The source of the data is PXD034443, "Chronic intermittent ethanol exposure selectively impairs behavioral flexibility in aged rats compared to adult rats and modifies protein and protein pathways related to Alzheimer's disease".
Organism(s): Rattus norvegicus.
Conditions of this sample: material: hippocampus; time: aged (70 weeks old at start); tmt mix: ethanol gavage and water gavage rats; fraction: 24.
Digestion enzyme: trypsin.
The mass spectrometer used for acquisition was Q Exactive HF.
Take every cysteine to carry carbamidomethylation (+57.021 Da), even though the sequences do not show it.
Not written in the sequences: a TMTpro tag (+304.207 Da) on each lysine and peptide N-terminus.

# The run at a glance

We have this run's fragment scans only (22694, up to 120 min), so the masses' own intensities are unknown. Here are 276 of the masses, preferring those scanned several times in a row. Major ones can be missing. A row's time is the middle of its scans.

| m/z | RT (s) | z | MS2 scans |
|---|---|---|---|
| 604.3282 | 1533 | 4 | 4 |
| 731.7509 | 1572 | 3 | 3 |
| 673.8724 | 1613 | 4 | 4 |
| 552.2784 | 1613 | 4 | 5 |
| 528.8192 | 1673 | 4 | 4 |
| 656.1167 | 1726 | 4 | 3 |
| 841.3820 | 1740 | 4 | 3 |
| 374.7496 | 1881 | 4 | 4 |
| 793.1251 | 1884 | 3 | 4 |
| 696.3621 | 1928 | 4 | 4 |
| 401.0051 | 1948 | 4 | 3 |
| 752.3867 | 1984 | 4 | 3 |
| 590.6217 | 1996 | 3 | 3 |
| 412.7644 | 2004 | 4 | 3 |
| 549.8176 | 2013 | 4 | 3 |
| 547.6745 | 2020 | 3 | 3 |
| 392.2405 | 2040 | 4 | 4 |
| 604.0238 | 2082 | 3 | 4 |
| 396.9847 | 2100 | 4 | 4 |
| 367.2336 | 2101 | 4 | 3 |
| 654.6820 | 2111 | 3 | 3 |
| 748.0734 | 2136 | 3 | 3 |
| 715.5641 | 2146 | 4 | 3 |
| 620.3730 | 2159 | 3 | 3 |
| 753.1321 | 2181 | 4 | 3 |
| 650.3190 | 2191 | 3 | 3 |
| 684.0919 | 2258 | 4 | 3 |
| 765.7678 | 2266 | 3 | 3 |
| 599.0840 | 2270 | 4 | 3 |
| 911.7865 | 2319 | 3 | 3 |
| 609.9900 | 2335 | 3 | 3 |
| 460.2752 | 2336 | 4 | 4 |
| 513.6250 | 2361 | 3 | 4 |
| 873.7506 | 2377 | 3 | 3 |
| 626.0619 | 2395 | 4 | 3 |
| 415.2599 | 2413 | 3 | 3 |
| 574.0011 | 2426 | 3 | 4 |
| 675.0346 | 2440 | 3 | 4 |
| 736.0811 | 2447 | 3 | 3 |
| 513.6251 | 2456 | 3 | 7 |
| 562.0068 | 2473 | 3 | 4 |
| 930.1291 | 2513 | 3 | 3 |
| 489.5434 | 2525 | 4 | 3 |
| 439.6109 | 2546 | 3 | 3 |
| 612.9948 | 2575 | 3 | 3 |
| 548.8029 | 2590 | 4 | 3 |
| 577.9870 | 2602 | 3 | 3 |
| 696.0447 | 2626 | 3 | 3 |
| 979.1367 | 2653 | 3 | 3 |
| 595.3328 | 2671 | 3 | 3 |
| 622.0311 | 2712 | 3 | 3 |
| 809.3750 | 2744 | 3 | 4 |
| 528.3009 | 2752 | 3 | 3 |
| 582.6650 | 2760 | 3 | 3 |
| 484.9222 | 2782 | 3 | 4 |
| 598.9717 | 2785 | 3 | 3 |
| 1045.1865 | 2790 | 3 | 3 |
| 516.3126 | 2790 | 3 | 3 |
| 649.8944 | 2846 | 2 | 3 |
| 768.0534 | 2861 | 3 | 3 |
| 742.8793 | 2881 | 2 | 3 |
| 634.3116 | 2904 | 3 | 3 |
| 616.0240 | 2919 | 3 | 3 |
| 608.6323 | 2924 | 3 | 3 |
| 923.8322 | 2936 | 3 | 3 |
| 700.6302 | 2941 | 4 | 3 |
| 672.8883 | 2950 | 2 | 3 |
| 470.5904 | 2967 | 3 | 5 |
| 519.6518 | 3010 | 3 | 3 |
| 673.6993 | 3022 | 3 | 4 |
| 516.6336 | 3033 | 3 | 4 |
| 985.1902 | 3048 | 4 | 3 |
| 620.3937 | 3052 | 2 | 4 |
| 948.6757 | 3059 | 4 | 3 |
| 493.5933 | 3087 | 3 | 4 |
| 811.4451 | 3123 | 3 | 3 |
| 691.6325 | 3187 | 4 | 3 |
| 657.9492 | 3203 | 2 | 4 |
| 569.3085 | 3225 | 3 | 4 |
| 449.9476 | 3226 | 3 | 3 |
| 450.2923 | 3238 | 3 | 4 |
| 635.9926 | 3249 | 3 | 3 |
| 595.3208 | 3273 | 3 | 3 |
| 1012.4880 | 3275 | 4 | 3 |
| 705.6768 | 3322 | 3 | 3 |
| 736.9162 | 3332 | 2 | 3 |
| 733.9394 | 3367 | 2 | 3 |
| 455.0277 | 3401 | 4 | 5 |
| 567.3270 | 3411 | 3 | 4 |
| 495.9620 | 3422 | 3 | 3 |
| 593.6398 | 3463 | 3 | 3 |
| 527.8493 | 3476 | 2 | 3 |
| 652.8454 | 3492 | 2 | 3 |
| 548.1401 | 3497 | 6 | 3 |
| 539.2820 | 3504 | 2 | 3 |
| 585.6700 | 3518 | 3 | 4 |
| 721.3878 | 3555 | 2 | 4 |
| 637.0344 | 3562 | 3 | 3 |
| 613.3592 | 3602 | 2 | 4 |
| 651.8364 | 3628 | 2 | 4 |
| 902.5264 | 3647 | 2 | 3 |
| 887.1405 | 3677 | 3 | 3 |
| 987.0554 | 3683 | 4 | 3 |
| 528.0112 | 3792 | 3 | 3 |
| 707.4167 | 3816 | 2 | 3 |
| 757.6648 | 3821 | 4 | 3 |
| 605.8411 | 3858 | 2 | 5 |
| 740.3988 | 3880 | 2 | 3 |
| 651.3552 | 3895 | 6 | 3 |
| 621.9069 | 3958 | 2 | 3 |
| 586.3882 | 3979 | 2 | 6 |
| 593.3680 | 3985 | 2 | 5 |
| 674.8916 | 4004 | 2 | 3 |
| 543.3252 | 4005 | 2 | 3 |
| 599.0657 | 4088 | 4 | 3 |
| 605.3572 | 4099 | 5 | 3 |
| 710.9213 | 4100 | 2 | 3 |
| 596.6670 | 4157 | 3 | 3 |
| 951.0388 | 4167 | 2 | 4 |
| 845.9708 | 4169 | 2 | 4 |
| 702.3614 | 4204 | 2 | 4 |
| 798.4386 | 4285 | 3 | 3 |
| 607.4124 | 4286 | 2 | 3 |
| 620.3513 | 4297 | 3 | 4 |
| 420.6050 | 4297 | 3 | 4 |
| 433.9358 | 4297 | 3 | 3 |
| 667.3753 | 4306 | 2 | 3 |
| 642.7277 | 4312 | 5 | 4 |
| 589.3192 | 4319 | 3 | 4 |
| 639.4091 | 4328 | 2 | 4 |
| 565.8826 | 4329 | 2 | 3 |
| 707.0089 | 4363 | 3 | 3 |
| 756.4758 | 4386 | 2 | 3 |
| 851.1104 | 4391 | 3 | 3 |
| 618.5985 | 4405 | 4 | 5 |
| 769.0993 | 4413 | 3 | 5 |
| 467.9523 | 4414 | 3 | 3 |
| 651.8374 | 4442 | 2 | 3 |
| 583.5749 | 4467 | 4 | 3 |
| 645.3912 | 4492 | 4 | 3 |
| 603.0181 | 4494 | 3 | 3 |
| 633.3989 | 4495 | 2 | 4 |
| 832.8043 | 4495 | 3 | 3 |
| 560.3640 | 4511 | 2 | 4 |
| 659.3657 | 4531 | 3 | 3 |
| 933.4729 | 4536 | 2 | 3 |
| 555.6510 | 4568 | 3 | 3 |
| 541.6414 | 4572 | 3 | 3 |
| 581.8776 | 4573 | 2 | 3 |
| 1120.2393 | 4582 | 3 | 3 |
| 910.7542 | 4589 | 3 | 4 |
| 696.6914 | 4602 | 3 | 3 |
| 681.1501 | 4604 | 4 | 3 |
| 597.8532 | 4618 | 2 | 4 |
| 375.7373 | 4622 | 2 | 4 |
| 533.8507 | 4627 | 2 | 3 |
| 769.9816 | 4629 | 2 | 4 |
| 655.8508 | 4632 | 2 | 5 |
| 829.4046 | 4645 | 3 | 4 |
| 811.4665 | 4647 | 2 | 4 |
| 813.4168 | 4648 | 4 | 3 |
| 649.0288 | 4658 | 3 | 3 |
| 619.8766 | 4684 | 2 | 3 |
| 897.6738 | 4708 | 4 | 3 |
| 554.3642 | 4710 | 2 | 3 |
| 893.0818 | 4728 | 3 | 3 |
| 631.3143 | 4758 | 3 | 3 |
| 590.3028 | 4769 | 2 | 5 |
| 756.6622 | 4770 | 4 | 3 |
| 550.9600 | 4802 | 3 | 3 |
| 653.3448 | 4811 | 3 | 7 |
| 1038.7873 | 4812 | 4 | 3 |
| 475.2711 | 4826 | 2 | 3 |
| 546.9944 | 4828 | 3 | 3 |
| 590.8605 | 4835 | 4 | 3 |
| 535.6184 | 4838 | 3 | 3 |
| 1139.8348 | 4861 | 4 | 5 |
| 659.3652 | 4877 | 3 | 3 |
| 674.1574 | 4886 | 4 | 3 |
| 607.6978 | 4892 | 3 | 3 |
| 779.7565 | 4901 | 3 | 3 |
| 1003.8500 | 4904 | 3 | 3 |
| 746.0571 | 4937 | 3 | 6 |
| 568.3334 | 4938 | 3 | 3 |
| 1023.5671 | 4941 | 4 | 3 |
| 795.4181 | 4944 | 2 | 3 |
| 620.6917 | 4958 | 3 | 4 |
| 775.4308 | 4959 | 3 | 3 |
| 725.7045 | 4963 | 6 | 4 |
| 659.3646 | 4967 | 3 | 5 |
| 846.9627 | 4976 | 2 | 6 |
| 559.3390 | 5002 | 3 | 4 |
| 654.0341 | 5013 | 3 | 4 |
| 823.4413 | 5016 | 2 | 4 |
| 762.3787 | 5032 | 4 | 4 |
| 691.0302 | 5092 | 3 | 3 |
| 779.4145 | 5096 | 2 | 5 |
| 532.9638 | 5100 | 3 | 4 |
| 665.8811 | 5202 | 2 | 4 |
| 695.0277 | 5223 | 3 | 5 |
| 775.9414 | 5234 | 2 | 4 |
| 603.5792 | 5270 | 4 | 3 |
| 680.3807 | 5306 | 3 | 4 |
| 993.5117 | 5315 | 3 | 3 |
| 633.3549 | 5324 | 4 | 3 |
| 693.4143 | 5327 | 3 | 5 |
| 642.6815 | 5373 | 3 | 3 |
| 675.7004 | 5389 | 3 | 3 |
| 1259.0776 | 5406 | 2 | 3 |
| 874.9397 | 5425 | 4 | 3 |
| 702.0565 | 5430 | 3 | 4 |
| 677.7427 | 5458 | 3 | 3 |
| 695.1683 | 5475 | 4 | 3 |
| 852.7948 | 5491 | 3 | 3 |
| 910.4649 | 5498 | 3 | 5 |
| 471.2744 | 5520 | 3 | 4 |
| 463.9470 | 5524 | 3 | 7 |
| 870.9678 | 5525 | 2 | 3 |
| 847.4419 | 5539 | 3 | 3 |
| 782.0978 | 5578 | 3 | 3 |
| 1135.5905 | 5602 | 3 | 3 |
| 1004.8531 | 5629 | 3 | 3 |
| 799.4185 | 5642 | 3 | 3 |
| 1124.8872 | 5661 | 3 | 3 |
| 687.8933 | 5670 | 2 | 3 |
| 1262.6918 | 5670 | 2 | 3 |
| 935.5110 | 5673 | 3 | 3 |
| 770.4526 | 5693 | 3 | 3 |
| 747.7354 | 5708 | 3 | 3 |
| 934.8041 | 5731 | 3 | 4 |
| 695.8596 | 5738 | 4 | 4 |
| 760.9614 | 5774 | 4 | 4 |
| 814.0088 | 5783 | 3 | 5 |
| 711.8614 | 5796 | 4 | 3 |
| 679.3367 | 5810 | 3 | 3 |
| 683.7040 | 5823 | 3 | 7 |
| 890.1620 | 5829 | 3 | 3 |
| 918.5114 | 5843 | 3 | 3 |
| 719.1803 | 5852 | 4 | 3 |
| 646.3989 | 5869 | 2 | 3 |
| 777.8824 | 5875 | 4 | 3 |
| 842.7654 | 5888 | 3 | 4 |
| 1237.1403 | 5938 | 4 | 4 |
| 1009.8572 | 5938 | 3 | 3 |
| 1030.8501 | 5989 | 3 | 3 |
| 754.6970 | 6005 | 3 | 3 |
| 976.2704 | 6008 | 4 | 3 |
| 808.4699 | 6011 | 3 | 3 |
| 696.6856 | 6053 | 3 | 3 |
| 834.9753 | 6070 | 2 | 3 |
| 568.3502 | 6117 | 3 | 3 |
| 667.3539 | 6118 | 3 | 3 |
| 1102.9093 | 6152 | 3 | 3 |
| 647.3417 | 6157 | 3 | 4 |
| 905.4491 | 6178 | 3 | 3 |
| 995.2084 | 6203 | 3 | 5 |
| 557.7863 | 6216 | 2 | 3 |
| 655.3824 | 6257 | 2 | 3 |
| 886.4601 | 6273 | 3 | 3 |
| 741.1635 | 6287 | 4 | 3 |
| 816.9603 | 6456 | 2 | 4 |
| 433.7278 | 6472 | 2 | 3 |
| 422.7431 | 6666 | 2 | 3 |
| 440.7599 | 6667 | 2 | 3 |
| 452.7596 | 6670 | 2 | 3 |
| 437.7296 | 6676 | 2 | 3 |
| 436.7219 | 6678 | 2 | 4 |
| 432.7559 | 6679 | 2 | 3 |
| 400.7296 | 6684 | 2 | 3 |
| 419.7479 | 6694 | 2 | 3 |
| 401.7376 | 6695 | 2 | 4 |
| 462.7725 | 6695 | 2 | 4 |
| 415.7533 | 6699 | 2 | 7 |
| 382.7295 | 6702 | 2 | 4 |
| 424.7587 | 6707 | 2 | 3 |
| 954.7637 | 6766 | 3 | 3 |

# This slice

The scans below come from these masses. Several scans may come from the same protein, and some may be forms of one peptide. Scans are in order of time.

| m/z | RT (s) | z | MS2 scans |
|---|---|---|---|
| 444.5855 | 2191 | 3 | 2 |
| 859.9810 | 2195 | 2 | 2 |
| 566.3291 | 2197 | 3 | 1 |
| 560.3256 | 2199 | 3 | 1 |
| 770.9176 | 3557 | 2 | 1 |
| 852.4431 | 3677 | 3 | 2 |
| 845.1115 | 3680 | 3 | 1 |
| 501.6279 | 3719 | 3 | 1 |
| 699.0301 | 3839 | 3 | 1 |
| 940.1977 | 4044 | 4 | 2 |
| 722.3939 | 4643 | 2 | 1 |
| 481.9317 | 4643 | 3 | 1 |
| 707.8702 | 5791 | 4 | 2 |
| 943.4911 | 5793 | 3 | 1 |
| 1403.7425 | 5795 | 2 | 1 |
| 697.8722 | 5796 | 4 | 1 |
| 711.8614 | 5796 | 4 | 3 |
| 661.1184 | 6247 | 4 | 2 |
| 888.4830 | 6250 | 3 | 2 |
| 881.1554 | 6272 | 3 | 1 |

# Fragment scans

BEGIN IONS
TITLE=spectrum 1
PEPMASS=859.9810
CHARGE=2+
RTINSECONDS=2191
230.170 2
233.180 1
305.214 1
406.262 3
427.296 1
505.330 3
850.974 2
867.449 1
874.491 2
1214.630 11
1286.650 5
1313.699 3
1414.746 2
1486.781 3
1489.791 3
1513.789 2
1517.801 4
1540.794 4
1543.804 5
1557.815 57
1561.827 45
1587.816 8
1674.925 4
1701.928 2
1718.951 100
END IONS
Peak annotations: 1214.630 (y8); 1313.699 (y9); 406.262 (b1); 505.330 (b2); 867.449 (b5); 850.974 (prec-18^2); 1718.951 (prec); 305.214 (intact tag)
Putative peptide: TVPNEATQTK with a sodium ion in place of a proton (+21.982 Da) (unlocalised) (possible)
Source protein: Neural cell adhesion molecule 1 (Ncam1, A0A8I6ACD2), if the peptide is right

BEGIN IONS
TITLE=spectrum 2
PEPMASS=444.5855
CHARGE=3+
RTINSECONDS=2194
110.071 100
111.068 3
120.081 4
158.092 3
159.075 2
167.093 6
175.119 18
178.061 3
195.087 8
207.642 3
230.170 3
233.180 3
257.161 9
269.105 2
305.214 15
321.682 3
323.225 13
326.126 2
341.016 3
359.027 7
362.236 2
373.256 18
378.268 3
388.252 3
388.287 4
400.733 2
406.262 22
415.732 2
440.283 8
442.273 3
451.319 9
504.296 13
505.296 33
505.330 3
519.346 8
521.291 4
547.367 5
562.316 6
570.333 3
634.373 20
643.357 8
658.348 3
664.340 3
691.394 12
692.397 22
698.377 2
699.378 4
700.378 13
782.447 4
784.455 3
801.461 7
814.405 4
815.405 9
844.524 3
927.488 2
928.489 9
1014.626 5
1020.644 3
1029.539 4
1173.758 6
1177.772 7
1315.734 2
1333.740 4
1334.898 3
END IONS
Peak annotations: 175.119 (y1); 373.256 (y3); 504.296 (y4); 698.377 (y6); 406.262 (b1); 519.346 (b2); 634.373 (b3); 691.394 (b4); 158.092 (y1-17); 257.161 (y2-17); 378.268 (a1); 167.093 (int GH-28); 195.087 (int GH); 269.105 (int HM); 326.126 (int GHM); 110.071 (H immonium); 305.214 (intact tag)
Putative peptide: TLDGHMVVR (confident)
Source protein: Neural cell adhesion molecule 1 (Ncam1, A0A8I6ACD2)

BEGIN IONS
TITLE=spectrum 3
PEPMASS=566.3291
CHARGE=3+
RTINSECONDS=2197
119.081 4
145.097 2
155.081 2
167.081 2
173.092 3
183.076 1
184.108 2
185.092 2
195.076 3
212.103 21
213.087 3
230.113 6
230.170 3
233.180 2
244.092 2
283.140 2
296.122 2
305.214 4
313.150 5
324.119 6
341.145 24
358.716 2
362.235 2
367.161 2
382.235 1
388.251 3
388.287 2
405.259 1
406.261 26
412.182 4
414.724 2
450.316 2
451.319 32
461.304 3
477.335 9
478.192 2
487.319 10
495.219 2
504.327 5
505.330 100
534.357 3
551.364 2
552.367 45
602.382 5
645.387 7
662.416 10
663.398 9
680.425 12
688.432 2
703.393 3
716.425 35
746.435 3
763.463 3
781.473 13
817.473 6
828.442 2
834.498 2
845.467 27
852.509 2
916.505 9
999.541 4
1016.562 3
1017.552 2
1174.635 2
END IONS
Peak annotations: 451.319 (y1); 552.367 (y2); 680.425 (y3); 781.473 (y4); 852.509 (y5); 406.261 (b1); 505.330 (b2); 602.382 (b3); 716.425 (b4); 845.467 (b5); 916.505 (b6); 1017.552 (b7); 534.357 (y2-18); 662.416 (y3-18); 663.398 (y3-17); 763.463 (y4-18); 382.235 (y4-18^2); 834.498 (y5-18); 1174.635 (y8-18); 487.319 (b2-18); 828.442 (b5-17); 999.541 (b7-18); 477.335 (a2); 688.432 (a4); 817.473 (a5); 145.097 (int AT-28); 155.081 (int AT-18); 173.092 (int AT); 184.108 (int PN-28); 212.103 (int PN); 230.113 (int TQ); 244.092 (int NE); 341.145 (int PNE); 412.182 (int PNEA); 305.214 (intact tag)
Putative peptide: TVPNEATQTK (confident)
Source protein: Neural cell adhesion molecule 1 (Ncam1, A0A8I6ACD2)

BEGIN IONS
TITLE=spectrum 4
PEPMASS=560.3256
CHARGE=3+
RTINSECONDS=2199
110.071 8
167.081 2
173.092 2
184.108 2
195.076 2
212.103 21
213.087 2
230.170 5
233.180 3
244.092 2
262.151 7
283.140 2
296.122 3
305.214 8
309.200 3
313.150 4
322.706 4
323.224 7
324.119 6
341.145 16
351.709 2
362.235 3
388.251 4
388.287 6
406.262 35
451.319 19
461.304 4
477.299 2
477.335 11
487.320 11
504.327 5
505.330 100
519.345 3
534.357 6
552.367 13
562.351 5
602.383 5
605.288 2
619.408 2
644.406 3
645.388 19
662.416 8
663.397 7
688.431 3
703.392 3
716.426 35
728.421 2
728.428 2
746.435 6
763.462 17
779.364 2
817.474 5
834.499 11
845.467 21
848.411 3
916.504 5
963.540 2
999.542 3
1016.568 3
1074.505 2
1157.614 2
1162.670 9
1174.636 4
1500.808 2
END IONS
Peak annotations: 451.319 (y1); 534.357 (y2); 662.416 (y3); 763.462 (y4); 834.499 (y5); 963.540 (y6); 1174.636 (y8); 406.262 (b1); 505.330 (b2); 602.383 (b3); 716.426 (b4); 845.467 (b5); 916.504 (b6); 644.406 (y3-18); 645.388 (y3-17); 322.706 (y3-18^2); 746.435 (y4-17); 817.474 (y5-17); 1157.614 (y8-17); 487.320 (b2-18); 999.542 (b7-18); 477.335 (a2); 688.431 (a4); 173.092 (int AT); 184.108 (int PN-28); 212.103 (int PN); 244.092 (int NE); 313.150 (int TQT(-18.01)); 341.145 (int PNE); 305.214 (intact tag)
Putative peptide: TVPNEATQT(-18.01)K (possible) or TVPNEAT(-18.01)QTK (unlikely)
Source protein: Neural cell adhesion molecule 1 (Ncam1, A0A8I6ACD2), if the peptide is right

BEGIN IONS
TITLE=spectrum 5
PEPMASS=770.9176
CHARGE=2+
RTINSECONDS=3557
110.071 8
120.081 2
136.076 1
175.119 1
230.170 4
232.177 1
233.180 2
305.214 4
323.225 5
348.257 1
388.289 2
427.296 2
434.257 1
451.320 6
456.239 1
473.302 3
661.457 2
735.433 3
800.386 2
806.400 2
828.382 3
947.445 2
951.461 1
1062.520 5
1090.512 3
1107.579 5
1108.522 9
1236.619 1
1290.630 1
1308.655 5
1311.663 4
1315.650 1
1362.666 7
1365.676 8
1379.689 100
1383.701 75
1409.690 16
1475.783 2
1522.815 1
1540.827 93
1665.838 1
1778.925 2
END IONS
Peak annotations: 451.320 (y1); 1107.579 (y6); 434.257 (b1); 828.382 (b4); 1090.512 (b6); 800.386 (a4); 1062.520 (a6); 1540.827 (prec); 136.076 (Y immonium); 305.214 (intact tag)
Putative peptide: EGWEYVK and a sodium ion in place of a proton (+21.982 Da), position not fixed by the fragments (unlikely)
Source protein: MICOS complex subunit MIC13 (Micos13, M0R719), if the peptide is right

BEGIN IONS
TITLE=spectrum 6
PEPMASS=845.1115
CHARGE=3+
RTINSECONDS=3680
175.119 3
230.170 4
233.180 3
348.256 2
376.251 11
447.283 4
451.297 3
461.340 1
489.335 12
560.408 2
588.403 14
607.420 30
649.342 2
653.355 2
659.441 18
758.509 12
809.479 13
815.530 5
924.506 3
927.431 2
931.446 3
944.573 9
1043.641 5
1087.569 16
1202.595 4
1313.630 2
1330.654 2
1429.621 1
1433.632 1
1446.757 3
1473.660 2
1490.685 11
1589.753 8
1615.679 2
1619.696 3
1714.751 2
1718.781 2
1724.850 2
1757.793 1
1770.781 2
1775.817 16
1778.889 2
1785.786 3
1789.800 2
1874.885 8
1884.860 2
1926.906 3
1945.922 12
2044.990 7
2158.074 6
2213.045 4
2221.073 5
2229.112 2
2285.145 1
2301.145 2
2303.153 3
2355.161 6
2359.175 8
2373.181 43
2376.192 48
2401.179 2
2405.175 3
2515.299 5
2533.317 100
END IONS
Peak annotations: 175.119 (y1); 607.420 (y2); 809.479 (y4); 924.506 (y5); 1087.569 (y6); 1202.595 (y7); 1330.654 (y8); 1490.685 (y9); 1589.753 (y10); 1718.781 (y11); 1775.817 (y12); 1874.885 (y13); 1945.922 (y14); 2044.990 (y15); 2158.074 (y16); 376.251 (b1); 489.335 (b2); 588.403 (b3); 659.441 (b4); 758.509 (b5); 815.530 (b6); 944.573 (b7); 1043.641 (b8); 1446.757 (b11); 1724.850 (b13); 1926.906 (b15); 1313.630 (y8-17); 1473.660 (y9-17); 1757.793 (y12-18); 348.256 (a1); 461.340 (a2); 560.408 (a3); 2533.317 (prec)
Putative peptide: ALVAVGEVCQDYDSDKR (confident)
Source protein: Copine-7 (Cpne7, H1UBN0)

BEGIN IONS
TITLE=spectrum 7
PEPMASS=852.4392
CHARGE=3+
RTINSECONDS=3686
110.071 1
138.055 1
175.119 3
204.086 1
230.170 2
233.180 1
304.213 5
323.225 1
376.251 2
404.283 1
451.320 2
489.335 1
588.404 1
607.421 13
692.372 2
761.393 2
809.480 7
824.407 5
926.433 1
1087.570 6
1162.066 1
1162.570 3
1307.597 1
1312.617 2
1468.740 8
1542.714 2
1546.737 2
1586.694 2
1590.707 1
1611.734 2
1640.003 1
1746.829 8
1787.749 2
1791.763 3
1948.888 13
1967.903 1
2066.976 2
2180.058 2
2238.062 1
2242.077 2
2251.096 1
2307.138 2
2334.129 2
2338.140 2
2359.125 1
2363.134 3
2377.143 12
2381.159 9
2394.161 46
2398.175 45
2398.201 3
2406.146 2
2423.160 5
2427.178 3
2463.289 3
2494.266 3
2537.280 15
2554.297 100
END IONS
Peak annotations: 175.119 (y1); 607.421 (y2); 304.213 (y2^2); 809.480 (y4); 1087.570 (y6); 1967.903 (y14); 2066.976 (y15); 2180.058 (y16); 376.251 (b1); 489.335 (b2); 588.404 (b3); 1468.740 (b11); 1746.829 (b13); 1948.888 (b15)
Putative peptide: ALVAVGEVCQDYDSDKR and a sodium ion in place of a proton (+21.982 Da), position not fixed by the fragments (possible)
Source protein: Copine-7 (Cpne7, H1UBN0), if the peptide is right

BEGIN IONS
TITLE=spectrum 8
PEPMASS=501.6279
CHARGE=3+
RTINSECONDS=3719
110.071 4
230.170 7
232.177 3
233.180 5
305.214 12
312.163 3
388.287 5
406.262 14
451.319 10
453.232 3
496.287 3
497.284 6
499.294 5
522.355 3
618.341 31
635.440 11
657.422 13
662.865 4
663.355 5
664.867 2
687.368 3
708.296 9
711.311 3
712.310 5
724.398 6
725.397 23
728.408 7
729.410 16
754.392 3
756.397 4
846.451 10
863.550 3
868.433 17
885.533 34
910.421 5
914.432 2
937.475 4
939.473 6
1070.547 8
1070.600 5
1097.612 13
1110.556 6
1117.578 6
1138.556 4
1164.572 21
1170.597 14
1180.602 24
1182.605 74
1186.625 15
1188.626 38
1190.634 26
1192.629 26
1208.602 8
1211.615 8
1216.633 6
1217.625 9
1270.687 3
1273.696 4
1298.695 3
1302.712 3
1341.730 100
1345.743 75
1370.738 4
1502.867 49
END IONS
Peak annotations: 451.319 (y1); 522.355 (y2); 635.440 (y3); 885.533 (y5); 1097.612 (y7); 406.262 (b1); 618.341 (b3); 868.433 (b5); 1502.867 (prec); 305.214 (intact tag)
Putative peptide: TPDIDLAK with a sodium ion in place of a proton (+21.982 Da); the site is not settled (probable)
Source protein: Neural cell adhesion molecule 1 (Ncam1, A0A8I6ACD2)

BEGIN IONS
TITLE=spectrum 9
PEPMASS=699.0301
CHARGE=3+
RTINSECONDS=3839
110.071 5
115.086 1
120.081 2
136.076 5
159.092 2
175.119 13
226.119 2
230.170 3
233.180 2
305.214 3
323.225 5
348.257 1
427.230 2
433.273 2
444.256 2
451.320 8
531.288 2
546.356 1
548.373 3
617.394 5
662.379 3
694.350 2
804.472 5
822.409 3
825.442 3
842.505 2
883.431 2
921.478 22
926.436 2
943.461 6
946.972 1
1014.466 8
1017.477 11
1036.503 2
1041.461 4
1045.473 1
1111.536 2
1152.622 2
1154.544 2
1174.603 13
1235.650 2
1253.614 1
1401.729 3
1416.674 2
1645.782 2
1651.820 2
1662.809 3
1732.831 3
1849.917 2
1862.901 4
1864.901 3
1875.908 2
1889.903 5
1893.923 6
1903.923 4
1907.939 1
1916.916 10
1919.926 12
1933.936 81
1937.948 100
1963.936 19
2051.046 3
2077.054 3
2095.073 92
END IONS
Peak annotations: 175.119 (y1); 444.256 (y4); 531.288 (y5); 694.350 (y6); 822.409 (y7); 921.478 (y8); 1662.809 (y14); 433.273 (b1); 662.379 (b3); 825.442 (b4); 1174.603 (b7); 1401.729 (b9); 1651.820 (b11); 1849.917 (b13); 427.230 (y4-17); 1041.461 (y9-17); 1154.544 (y10-17); 1253.614 (y11-17); 1416.674 (y12-17); 1645.782 (y14-17); 1903.923 (b14-17); 2095.073 (prec); 136.076 (Y immonium); 305.214 (intact tag)
Putative peptide: QTQYVLDVQYSPTAR with a sodium ion in place of a proton (+21.982 Da); the site is not settled (probable)
Source protein: Cell adhesion molecule 4 (Cadm4, Q1WIM1)

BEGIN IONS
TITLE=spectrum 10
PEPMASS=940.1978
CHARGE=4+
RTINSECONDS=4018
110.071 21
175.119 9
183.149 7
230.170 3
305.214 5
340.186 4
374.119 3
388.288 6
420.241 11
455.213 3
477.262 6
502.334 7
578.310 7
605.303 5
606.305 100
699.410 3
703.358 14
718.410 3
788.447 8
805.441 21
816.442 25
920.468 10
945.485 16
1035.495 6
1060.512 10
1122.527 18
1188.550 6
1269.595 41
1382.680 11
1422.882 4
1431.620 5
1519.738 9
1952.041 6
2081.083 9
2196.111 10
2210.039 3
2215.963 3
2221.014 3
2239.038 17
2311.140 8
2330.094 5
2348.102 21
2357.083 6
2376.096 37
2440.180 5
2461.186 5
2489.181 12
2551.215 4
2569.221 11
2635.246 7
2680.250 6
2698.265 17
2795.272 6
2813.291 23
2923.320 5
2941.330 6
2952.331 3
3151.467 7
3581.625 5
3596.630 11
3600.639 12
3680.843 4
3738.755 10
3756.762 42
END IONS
Peak annotations: 175.119 (y1); 502.334 (y4); 718.410 (y6); 805.441 (y7); 920.468 (y8); 1035.495 (y9); 1122.527 (y10); 1269.595 (y11); 1382.680 (y12); 1519.738 (y13); 1952.041 (y14); 2081.083 (y15); 2196.111 (y16); 2311.140 (y17); 2440.180 (y18); 2569.221 (y19); 2698.265 (y20); 2813.291 (y21); 420.241 (b1); 477.262 (b2); 606.305 (b3); 703.358 (b4); 816.442 (b5); 945.485 (b6); 1060.512 (b7); 2239.038 (b14); 2376.096 (b15); 1188.550 (b15^2); 2489.181 (b16); 2551.215 (y19-18); 2680.250 (y20-18); 2795.272 (y21-18); 2221.014 (b14-18); 578.310 (a3); 788.447 (a5); 2348.102 (a15); 2461.186 (a16); 340.186 (int EPI); 374.119 (int EN(+0.98)E); 455.213 (int PIEN(+0.98)); 699.410 (int EKH); 110.071 (H immonium); 305.214 (intact tag)
Putative peptide: DGEPIEN(+0.98)EEEDDEKHIFSDDSSELTIR (confident)
Source protein: Neural cell adhesion molecule 1 (Ncam1, A0A8I6ACD2)

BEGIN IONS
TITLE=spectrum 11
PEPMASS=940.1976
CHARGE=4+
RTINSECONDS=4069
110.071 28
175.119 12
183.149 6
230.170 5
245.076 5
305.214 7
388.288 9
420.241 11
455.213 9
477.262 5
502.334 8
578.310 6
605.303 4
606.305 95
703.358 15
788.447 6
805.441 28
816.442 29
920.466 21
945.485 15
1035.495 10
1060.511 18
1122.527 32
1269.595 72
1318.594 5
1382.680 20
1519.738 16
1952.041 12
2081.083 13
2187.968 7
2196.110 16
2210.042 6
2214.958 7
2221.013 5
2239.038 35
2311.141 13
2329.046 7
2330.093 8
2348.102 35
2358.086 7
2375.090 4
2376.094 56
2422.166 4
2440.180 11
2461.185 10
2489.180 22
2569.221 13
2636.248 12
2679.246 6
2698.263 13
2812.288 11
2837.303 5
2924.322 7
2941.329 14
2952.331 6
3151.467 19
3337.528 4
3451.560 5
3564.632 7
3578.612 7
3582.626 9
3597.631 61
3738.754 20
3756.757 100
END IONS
Same precursor as scan 10. The peaks in common include scan 10's y13, y14, y15, y16, y17, y18, y19 and y20.
Peak annotations: 175.119 (y1); 502.334 (y4); 805.441 (y7); 920.466 (y8); 1035.495 (y9); 1122.527 (y10); 1269.595 (y11); 1382.680 (y12); 1519.738 (y13); 1952.041 (y14); 2081.083 (y15); 2196.110 (y16); 2311.141 (y17); 2440.180 (y18); 2569.221 (y19); 2698.263 (y20); 420.241 (b1); 477.262 (b2); 606.305 (b3); 703.358 (b4); 816.442 (b5); 945.485 (b6); 1060.511 (b7); 1318.594 (b9); 2239.038 (b14); 2376.094 (b15); 2489.180 (b16); 2636.248 (b17); 2422.166 (y18-18); 2924.322 (y22-18); 2221.013 (b14-18); 2358.086 (b15-18); 578.310 (a3); 788.447 (a5); 2348.102 (a15); 2461.185 (a16); 245.076 (int EN(+0.98)); 455.213 (int PIEN(+0.98)); 110.071 (H immonium); 305.214 (intact tag)
Putative peptide: DGEPIEN(+0.98)EEEDDEKHIFSDDSSELTIR (confident)
Source protein: Neural cell adhesion molecule 1 (Ncam1, A0A8I6ACD2)

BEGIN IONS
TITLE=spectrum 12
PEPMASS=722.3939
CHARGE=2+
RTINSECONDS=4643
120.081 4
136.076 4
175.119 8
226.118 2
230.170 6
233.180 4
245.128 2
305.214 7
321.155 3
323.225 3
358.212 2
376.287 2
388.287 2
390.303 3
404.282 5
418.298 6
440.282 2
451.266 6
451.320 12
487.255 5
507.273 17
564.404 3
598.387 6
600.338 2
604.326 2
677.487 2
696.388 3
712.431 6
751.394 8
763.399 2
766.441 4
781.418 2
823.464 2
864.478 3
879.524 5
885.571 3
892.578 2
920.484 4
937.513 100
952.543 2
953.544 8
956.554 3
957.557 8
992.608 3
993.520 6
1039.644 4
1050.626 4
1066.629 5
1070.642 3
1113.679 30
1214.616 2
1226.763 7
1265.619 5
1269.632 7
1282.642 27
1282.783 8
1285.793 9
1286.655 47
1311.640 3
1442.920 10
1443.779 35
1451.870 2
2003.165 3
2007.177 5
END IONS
Peak annotations: 175.119 (y1); 451.266 (y3); 937.513 (y7); 507.273 (b2); 604.326 (b3); 751.394 (b4); 864.478 (b5); 993.520 (b6); 321.155 (y2-17); 920.484 (y7-17); 1443.779 (prec); 358.212 (int PFL); 487.255 (int PFLE); 600.338 (int PFLEL); 763.399 (int PFLELY); 120.081 (F immonium); 136.076 (Y immonium); 305.214 (intact tag)
Putative peptide: SDPFLELYR (confident)
Source protein: Copine-7 (Cpne7, H1UBN0)

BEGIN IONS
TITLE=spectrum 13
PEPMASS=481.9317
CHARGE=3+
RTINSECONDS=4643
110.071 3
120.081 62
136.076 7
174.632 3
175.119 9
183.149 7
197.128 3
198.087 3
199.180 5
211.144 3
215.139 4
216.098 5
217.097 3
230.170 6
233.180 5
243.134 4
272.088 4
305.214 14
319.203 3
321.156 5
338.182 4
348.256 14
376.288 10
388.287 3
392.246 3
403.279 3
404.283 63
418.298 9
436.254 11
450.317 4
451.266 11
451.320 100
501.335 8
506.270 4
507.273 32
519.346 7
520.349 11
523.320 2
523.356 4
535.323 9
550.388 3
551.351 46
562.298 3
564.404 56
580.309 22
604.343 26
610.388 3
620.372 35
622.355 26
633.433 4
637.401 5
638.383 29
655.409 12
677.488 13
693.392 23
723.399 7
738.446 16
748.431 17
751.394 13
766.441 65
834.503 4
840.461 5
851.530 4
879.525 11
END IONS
Same neutral mass as scan 12, at another charge and at about the same time. The peaks in common include that scan's b2, b4, y1 and y3.
Peak annotations: 175.119 (y1); 338.182 (y2); 451.266 (y3); 580.309 (y4); 693.392 (y5); 840.461 (y6); 392.246 (b1); 507.273 (b2); 751.394 (b4); 321.156 (y2-17); 562.298 (y4-18); 723.399 (a4); 120.081 (F immonium); 136.076 (Y immonium); 305.214 (intact tag)
Putative peptide: SDPFLELYR (confident)
Source protein: Copine-7 (Cpne7, H1UBN0)

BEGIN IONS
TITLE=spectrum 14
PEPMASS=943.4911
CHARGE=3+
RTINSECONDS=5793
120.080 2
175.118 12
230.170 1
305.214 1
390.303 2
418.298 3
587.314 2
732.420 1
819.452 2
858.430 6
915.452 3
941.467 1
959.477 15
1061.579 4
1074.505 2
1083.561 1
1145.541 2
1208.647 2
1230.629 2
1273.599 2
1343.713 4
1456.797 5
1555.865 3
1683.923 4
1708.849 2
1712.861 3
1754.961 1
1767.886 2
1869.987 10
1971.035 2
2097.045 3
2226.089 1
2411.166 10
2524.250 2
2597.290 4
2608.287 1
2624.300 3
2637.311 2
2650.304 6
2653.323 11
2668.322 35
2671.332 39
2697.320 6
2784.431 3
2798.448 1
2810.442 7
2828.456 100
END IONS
Peak annotations: 175.118 (y1); 587.314 (y5); 858.430 (y8); 959.477 (y9); 1074.505 (y10); 1145.541 (y11); 1273.599 (y12); 2097.045 (y19); 2226.089 (y20); 2411.166 (y22); 418.298 (b1); 732.420 (b4); 819.452 (b5); 1083.561 (b7); 1230.629 (b8); 1343.713 (b9); 1456.797 (b10); 1555.865 (b11); 1683.923 (b12); 1754.961 (b13); 1869.987 (b14); 1971.035 (b15); 941.467 (y9-18); 2637.311 (b22-17); 390.303 (a1); 2828.456 (prec); 120.080 (F immonium); 305.214 (intact tag)
Putative peptide: IGQESLEFILVQADTPSSPSIDR and a sodium ion in place of a proton (+21.982 Da), position not fixed by the fragments (probable)
Source protein: Neural cell adhesion molecule 1 (Ncam1, A0A8I6ACD2)

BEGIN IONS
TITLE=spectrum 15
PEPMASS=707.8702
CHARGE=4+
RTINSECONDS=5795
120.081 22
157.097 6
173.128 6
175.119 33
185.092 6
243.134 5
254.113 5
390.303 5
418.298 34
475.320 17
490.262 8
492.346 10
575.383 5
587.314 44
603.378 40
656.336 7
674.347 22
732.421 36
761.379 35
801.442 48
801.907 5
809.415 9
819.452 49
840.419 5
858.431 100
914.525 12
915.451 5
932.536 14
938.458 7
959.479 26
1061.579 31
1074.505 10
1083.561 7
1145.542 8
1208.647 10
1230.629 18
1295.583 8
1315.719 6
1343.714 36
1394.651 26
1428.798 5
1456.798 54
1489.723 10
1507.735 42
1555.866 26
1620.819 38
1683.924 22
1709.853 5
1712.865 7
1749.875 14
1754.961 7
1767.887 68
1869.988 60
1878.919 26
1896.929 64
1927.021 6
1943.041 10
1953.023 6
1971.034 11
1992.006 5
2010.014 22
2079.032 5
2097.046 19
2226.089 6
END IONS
The same neutral mass and time as scan 14, whose b15, y5, y8, y9, y10, y11, y19 and y20 recur. So it is probably the same peptide, though this scan can't settle it alone.
Peak annotations: nothing assigned
Putative peptide: no confident match

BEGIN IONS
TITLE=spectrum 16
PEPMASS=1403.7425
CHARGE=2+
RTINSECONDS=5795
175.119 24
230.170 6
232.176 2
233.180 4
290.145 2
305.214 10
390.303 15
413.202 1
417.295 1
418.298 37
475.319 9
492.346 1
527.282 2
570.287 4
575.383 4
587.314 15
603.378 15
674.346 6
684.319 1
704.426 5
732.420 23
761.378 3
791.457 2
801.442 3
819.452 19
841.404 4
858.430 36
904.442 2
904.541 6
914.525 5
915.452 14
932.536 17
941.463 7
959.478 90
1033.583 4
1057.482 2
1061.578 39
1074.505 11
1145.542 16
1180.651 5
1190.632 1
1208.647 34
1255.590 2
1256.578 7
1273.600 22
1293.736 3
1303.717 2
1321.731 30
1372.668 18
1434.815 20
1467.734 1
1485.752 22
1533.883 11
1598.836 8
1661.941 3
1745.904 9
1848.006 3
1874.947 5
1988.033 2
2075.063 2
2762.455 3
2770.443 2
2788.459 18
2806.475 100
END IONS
Compared with scan 14, this peptide measures about 21.98 Da lighter. The peaks in common include scan 14's b5, y1, y5, y8, y9, y10, y11 and y12. Moved by the same mass: that scan's b7 to 1061.578, b8 to 1208.647, b9 to 1321.731, b10 to 1434.815, b11 to 1533.883.
Peak annotations: 175.119 (y1); 290.145 (y2); 587.314 (y5); 674.346 (y6); 761.378 (y7); 858.430 (y8); 959.478 (y9); 1074.505 (y10); 1145.542 (y11); 1273.600 (y12); 1372.668 (y13); 1485.752 (y14); 1598.836 (y15); 1745.904 (y16); 1874.947 (y17); 1988.033 (y18); 2075.063 (y19); 418.298 (b1); 475.319 (b2); 603.378 (b3); 732.420 (b4); 819.452 (b5); 932.536 (b6); 1061.578 (b7); 1208.647 (b8); 1321.731 (b9); 1434.815 (b10); 1533.883 (b11); 1661.941 (b12); 1848.006 (b14); 570.287 (y5-17); 841.404 (y8-17); 941.463 (y9-18); 1057.482 (y10-17); 1255.590 (y12-18); 1256.578 (y12-17); 1467.734 (y14-18); 801.442 (b5-18); 914.525 (b6-18); 1190.632 (b8-18); 1303.717 (b9-18); 390.303 (a1); 575.383 (a3); 704.426 (a4); 791.457 (a5); 904.541 (a6); 1033.583 (a7); 1180.651 (a8); 1293.736 (a9); 2806.475 (prec); 413.202 (int PSID); 305.214 (intact tag)
Putative peptide: IGQESLEFILVQADTPSSPSIDR (confident)
Source protein: Neural cell adhesion molecule 1 (Ncam1, A0A8I6ACD2)

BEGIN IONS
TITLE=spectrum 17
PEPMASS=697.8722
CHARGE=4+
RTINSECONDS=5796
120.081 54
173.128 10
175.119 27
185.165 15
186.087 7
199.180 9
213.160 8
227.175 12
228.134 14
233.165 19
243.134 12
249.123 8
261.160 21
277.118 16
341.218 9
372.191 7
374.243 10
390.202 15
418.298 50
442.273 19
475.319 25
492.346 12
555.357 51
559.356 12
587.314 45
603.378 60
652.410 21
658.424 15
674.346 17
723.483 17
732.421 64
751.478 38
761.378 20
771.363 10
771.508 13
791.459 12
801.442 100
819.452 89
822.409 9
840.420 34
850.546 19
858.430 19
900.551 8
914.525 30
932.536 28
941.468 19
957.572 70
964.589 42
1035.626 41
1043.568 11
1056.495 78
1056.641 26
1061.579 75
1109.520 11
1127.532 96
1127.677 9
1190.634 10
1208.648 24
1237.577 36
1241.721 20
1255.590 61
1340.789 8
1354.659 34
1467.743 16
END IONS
Peak annotations: nothing assigned
Putative peptide: no peptide assigned

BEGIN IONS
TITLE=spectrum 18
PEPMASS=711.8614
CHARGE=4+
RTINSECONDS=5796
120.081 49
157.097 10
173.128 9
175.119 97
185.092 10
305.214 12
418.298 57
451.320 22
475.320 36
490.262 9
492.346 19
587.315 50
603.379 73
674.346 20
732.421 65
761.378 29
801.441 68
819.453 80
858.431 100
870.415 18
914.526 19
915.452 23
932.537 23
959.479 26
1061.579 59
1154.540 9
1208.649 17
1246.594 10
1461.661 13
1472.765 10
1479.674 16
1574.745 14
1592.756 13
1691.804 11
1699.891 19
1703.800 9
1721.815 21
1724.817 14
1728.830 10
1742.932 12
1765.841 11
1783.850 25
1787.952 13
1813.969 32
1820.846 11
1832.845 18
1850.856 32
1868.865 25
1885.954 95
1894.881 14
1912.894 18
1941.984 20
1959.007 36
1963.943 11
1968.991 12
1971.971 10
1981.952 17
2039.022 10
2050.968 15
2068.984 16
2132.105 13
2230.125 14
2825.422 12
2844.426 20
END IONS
Peak annotations: nothing assigned
Putative peptide: not identified

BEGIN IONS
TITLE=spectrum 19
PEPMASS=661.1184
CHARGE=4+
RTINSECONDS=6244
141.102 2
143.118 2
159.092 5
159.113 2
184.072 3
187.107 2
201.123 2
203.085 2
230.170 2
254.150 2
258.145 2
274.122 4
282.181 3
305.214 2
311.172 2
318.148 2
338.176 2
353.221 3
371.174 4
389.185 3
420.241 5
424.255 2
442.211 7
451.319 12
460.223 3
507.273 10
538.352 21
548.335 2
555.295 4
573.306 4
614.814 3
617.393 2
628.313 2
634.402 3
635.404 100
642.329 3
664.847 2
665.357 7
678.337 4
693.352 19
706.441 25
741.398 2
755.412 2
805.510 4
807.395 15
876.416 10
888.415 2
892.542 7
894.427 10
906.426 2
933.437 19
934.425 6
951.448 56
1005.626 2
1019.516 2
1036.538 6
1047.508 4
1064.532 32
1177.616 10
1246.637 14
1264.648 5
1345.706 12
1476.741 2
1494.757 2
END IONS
Peak annotations: 451.319 (y1); 538.352 (y2); 635.404 (y3); 706.441 (y4); 805.510 (y5); 892.542 (y6); 1005.626 (y7); 420.241 (b1); 507.273 (b2); 693.352 (b3); 807.395 (b4); 894.427 (b5); 951.448 (b6); 1064.532 (b7); 1177.616 (b8); 1264.648 (b9); 1494.757 (b11); 617.393 (y3-18); 876.416 (b5-18); 933.437 (b6-18); 934.425 (b6-17); 1047.508 (b7-17); 1246.637 (b9-18); 1345.706 (b10-18); 1476.741 (b11-18); 665.357 (a3); 1036.538 (a7); 159.113 (int SV-28); 187.107 (int SV); 201.123 (int IS); 203.085 (int MA); 258.145 (int SGI); 274.122 (int MAA); 318.148 (int SVM); 389.185 (int SVMA); 159.092 (W immonium); 305.214 (intact tag)
Putative peptide: DSWNSGIISVMAALSVAPSK (confident)
Source protein: MICOS complex subunit MIC13 (Micos13, M0R719)

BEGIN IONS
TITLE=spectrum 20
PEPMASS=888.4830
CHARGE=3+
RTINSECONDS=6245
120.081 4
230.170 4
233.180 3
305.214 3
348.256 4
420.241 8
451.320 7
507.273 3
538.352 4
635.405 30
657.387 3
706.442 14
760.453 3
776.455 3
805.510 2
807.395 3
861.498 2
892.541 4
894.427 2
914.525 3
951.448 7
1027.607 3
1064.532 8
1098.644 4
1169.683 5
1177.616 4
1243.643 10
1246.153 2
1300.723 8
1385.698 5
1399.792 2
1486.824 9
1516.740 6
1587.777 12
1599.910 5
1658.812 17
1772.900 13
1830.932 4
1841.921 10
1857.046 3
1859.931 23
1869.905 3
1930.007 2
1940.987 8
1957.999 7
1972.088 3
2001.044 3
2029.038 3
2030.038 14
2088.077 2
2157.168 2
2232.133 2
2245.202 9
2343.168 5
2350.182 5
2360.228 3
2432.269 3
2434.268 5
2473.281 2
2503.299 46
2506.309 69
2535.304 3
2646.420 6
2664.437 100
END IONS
Peak annotations: nothing assigned
Putative peptide: no confident match

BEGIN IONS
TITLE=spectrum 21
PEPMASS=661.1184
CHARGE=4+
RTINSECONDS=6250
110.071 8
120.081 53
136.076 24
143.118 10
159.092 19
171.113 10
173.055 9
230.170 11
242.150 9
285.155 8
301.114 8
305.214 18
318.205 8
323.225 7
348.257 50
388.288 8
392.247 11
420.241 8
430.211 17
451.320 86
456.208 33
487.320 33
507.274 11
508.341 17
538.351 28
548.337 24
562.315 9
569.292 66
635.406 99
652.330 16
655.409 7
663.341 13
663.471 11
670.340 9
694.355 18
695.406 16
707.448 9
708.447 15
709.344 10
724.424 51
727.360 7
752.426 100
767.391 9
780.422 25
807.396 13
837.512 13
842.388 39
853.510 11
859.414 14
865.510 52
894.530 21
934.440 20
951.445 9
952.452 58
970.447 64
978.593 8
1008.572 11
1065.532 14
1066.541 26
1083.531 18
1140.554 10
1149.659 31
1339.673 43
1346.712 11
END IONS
The same precursor as scan 19 and at about the same time. Recurring here: that scan's b1, b2, b4, b6, y1, y2 and y3.
Peak annotations: 451.320 (y1); 538.351 (y2); 635.406 (y3); 318.205 (y3^2); 420.241 (b1); 507.274 (b2); 807.396 (b4); 951.445 (b6); 865.510 (y15-18^2); 392.247 (a1); 159.092 (W immonium); 305.214 (intact tag)
Putative peptide: DSWNSGIISVMAALSVAPSK (probable)
Source protein: MICOS complex subunit MIC13 (Micos13, M0R719)

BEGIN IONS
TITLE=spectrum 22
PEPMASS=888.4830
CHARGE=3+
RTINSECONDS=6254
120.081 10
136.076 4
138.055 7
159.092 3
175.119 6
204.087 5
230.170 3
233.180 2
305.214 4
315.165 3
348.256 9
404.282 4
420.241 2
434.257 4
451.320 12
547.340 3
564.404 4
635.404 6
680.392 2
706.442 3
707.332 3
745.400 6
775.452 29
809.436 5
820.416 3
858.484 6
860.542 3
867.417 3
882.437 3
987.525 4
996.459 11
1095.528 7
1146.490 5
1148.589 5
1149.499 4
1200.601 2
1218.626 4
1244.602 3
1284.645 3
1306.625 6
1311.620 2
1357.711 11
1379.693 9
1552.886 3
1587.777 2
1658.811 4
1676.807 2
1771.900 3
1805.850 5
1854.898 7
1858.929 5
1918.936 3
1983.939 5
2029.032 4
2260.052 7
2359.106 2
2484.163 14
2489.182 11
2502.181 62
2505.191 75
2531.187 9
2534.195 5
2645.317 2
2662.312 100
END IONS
Peak annotations: 451.320 (y1); 635.404 (y3); 706.442 (y4); 1587.777 (b12); 1658.811 (b13); 1771.900 (b14); 1858.929 (b15); 2029.032 (b17); 159.092 (W immonium); 305.214 (intact tag)
Putative peptide: DSWNSGIISVMAALSVAPSK + a sodium ion in place of a proton (+21.982 Da) (site open) (possible)
Source protein: MICOS complex subunit MIC13 (Micos13, M0R719), if the peptide is right

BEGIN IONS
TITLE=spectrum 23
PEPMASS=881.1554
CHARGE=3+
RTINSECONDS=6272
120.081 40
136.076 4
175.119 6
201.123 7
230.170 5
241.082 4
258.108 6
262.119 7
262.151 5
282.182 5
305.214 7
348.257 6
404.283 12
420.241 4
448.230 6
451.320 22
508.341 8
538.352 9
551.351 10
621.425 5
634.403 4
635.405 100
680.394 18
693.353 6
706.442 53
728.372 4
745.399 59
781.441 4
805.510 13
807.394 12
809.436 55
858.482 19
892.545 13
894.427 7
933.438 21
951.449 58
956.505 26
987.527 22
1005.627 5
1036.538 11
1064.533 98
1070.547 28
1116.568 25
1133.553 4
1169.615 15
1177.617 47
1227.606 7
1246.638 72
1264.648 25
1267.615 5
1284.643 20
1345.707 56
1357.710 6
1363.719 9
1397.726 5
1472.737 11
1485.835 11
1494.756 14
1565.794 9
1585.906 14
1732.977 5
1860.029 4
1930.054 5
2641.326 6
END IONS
The same neutral mass as scan 19, at another charge and at about the same time. The peaks in common include that scan's b11, y1, y2, y3, y4, y5, y6 and y7.
Peak annotations: 451.320 (y1); 538.352 (y2); 635.405 (y3); 706.442 (y4); 805.510 (y5); 892.545 (y6); 1005.627 (y7); 420.241 (b1); 693.353 (b3); 807.394 (b4); 894.427 (b5); 951.449 (b6); 1064.533 (b7); 1177.617 (b8); 1264.648 (b9); 1363.719 (b10); 1494.756 (b11); 1565.794 (b12); 933.438 (b6-18); 1246.638 (b9-18); 1345.707 (b10-18); 1036.538 (a7); 201.123 (int IS); 305.214 (intact tag)
Putative peptide: DSWNSGIISVMAALSVAPSK (confident)
Source protein: MICOS complex subunit MIC13 (Micos13, M0R719)
Looks chimeric with: VFEEFNVDLQEELPSLWSR/3 at m/z 881.12, with 175.119 (y1); 262.151 (y2); 448.230 (y3); 551.351 (b2); 680.394 (b3); 745.399 (y6); 809.436 (b4); 858.482 (y7); 956.505 (b5); 987.527 (y8); 1070.547 (b6); 1116.568 (y9); 1169.615 (b7); 1284.643 (b8); 1357.710 (y11); 1397.726 (b9); 1472.737 (y12)

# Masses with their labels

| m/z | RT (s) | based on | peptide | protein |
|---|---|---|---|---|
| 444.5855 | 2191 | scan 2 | TLDGHMVVR | Ncam1 |
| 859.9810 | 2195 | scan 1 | TVPNEATQTK with a sodium ion in place of a proton (+21.982 Da); the site is not settled (only a guess) | Ncam1, if the peptide is right |
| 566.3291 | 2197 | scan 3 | TVPNEATQTK | Ncam1 |
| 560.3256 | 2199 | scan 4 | TVPNEATQT(-18.01)K (only a guess) | Ncam1, if the peptide is right |
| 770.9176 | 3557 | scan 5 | EGWEYVK plus a sodium ion in place of a proton (+21.982 Da), site not determined (only a guess) | Micos13, if the peptide is right |
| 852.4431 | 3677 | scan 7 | ALVAVGEVCQDYDSDKR plus a sodium ion in place of a proton (+21.982 Da), site not determined (only a guess) | Cpne7, if the peptide is right |
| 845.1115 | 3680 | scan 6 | ALVAVGEVCQDYDSDKR | Cpne7 |
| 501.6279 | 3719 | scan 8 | TPDIDLAK with a sodium ion in place of a proton (+21.982 Da); the site is not settled | Ncam1 |
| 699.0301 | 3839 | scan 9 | QTQYVLDVQYSPTAR and a sodium ion in place of a proton (+21.982 Da), position not fixed by the fragments | Cadm4 |
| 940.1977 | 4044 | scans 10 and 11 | DGEPIEN(+0.98)EEEDDEKHIFSDDSSELTIR | Ncam1 |
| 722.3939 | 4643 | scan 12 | SDPFLELYR | Cpne7 |
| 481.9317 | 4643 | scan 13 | SDPFLELYR | Cpne7 |
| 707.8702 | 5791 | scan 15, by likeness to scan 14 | IGQESLEFILVQADTPSSPSIDR + a sodium ion in place of a proton (+21.982 Da) (site open) | Ncam1 |
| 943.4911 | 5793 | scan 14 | IGQESLEFILVQADTPSSPSIDR and a sodium ion in place of a proton (+21.982 Da), position not fixed by the fragments | Ncam1 |
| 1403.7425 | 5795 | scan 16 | IGQESLEFILVQADTPSSPSIDR | Ncam1 |
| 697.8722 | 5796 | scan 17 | unknown | - |
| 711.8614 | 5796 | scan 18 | unknown | - |
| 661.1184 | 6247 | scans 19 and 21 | DSWNSGIISVMAALSVAPSK | Micos13 |
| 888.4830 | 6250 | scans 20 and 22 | DSWNSGIISVMAALSVAPSK + a sodium ion in place of a proton (+21.982 Da) (site open) (only a guess) | Micos13, if the peptide is right |
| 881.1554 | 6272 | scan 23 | DSWNSGIISVMAALSVAPSK | Micos13 |

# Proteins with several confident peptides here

- Scans 2, 3, 8, 10, 11, 14 and 16: 5 peptides of Neural cell adhesion molecule 1 (Ncam1, A0A8I6ACD2). These scans cover residues 250-276, 355-363, 486-508, 1034-1041 and 1104-1113 of its 1119 residues. Scans 1 and 4 may belong here too.
- Scans 6, 12 and 13: 2 peptides of Copine-7 (Cpne7, H1UBN0). These scans cover residues 173-181 and 339-355 of its 556 residues. Scan 7 may belong here too.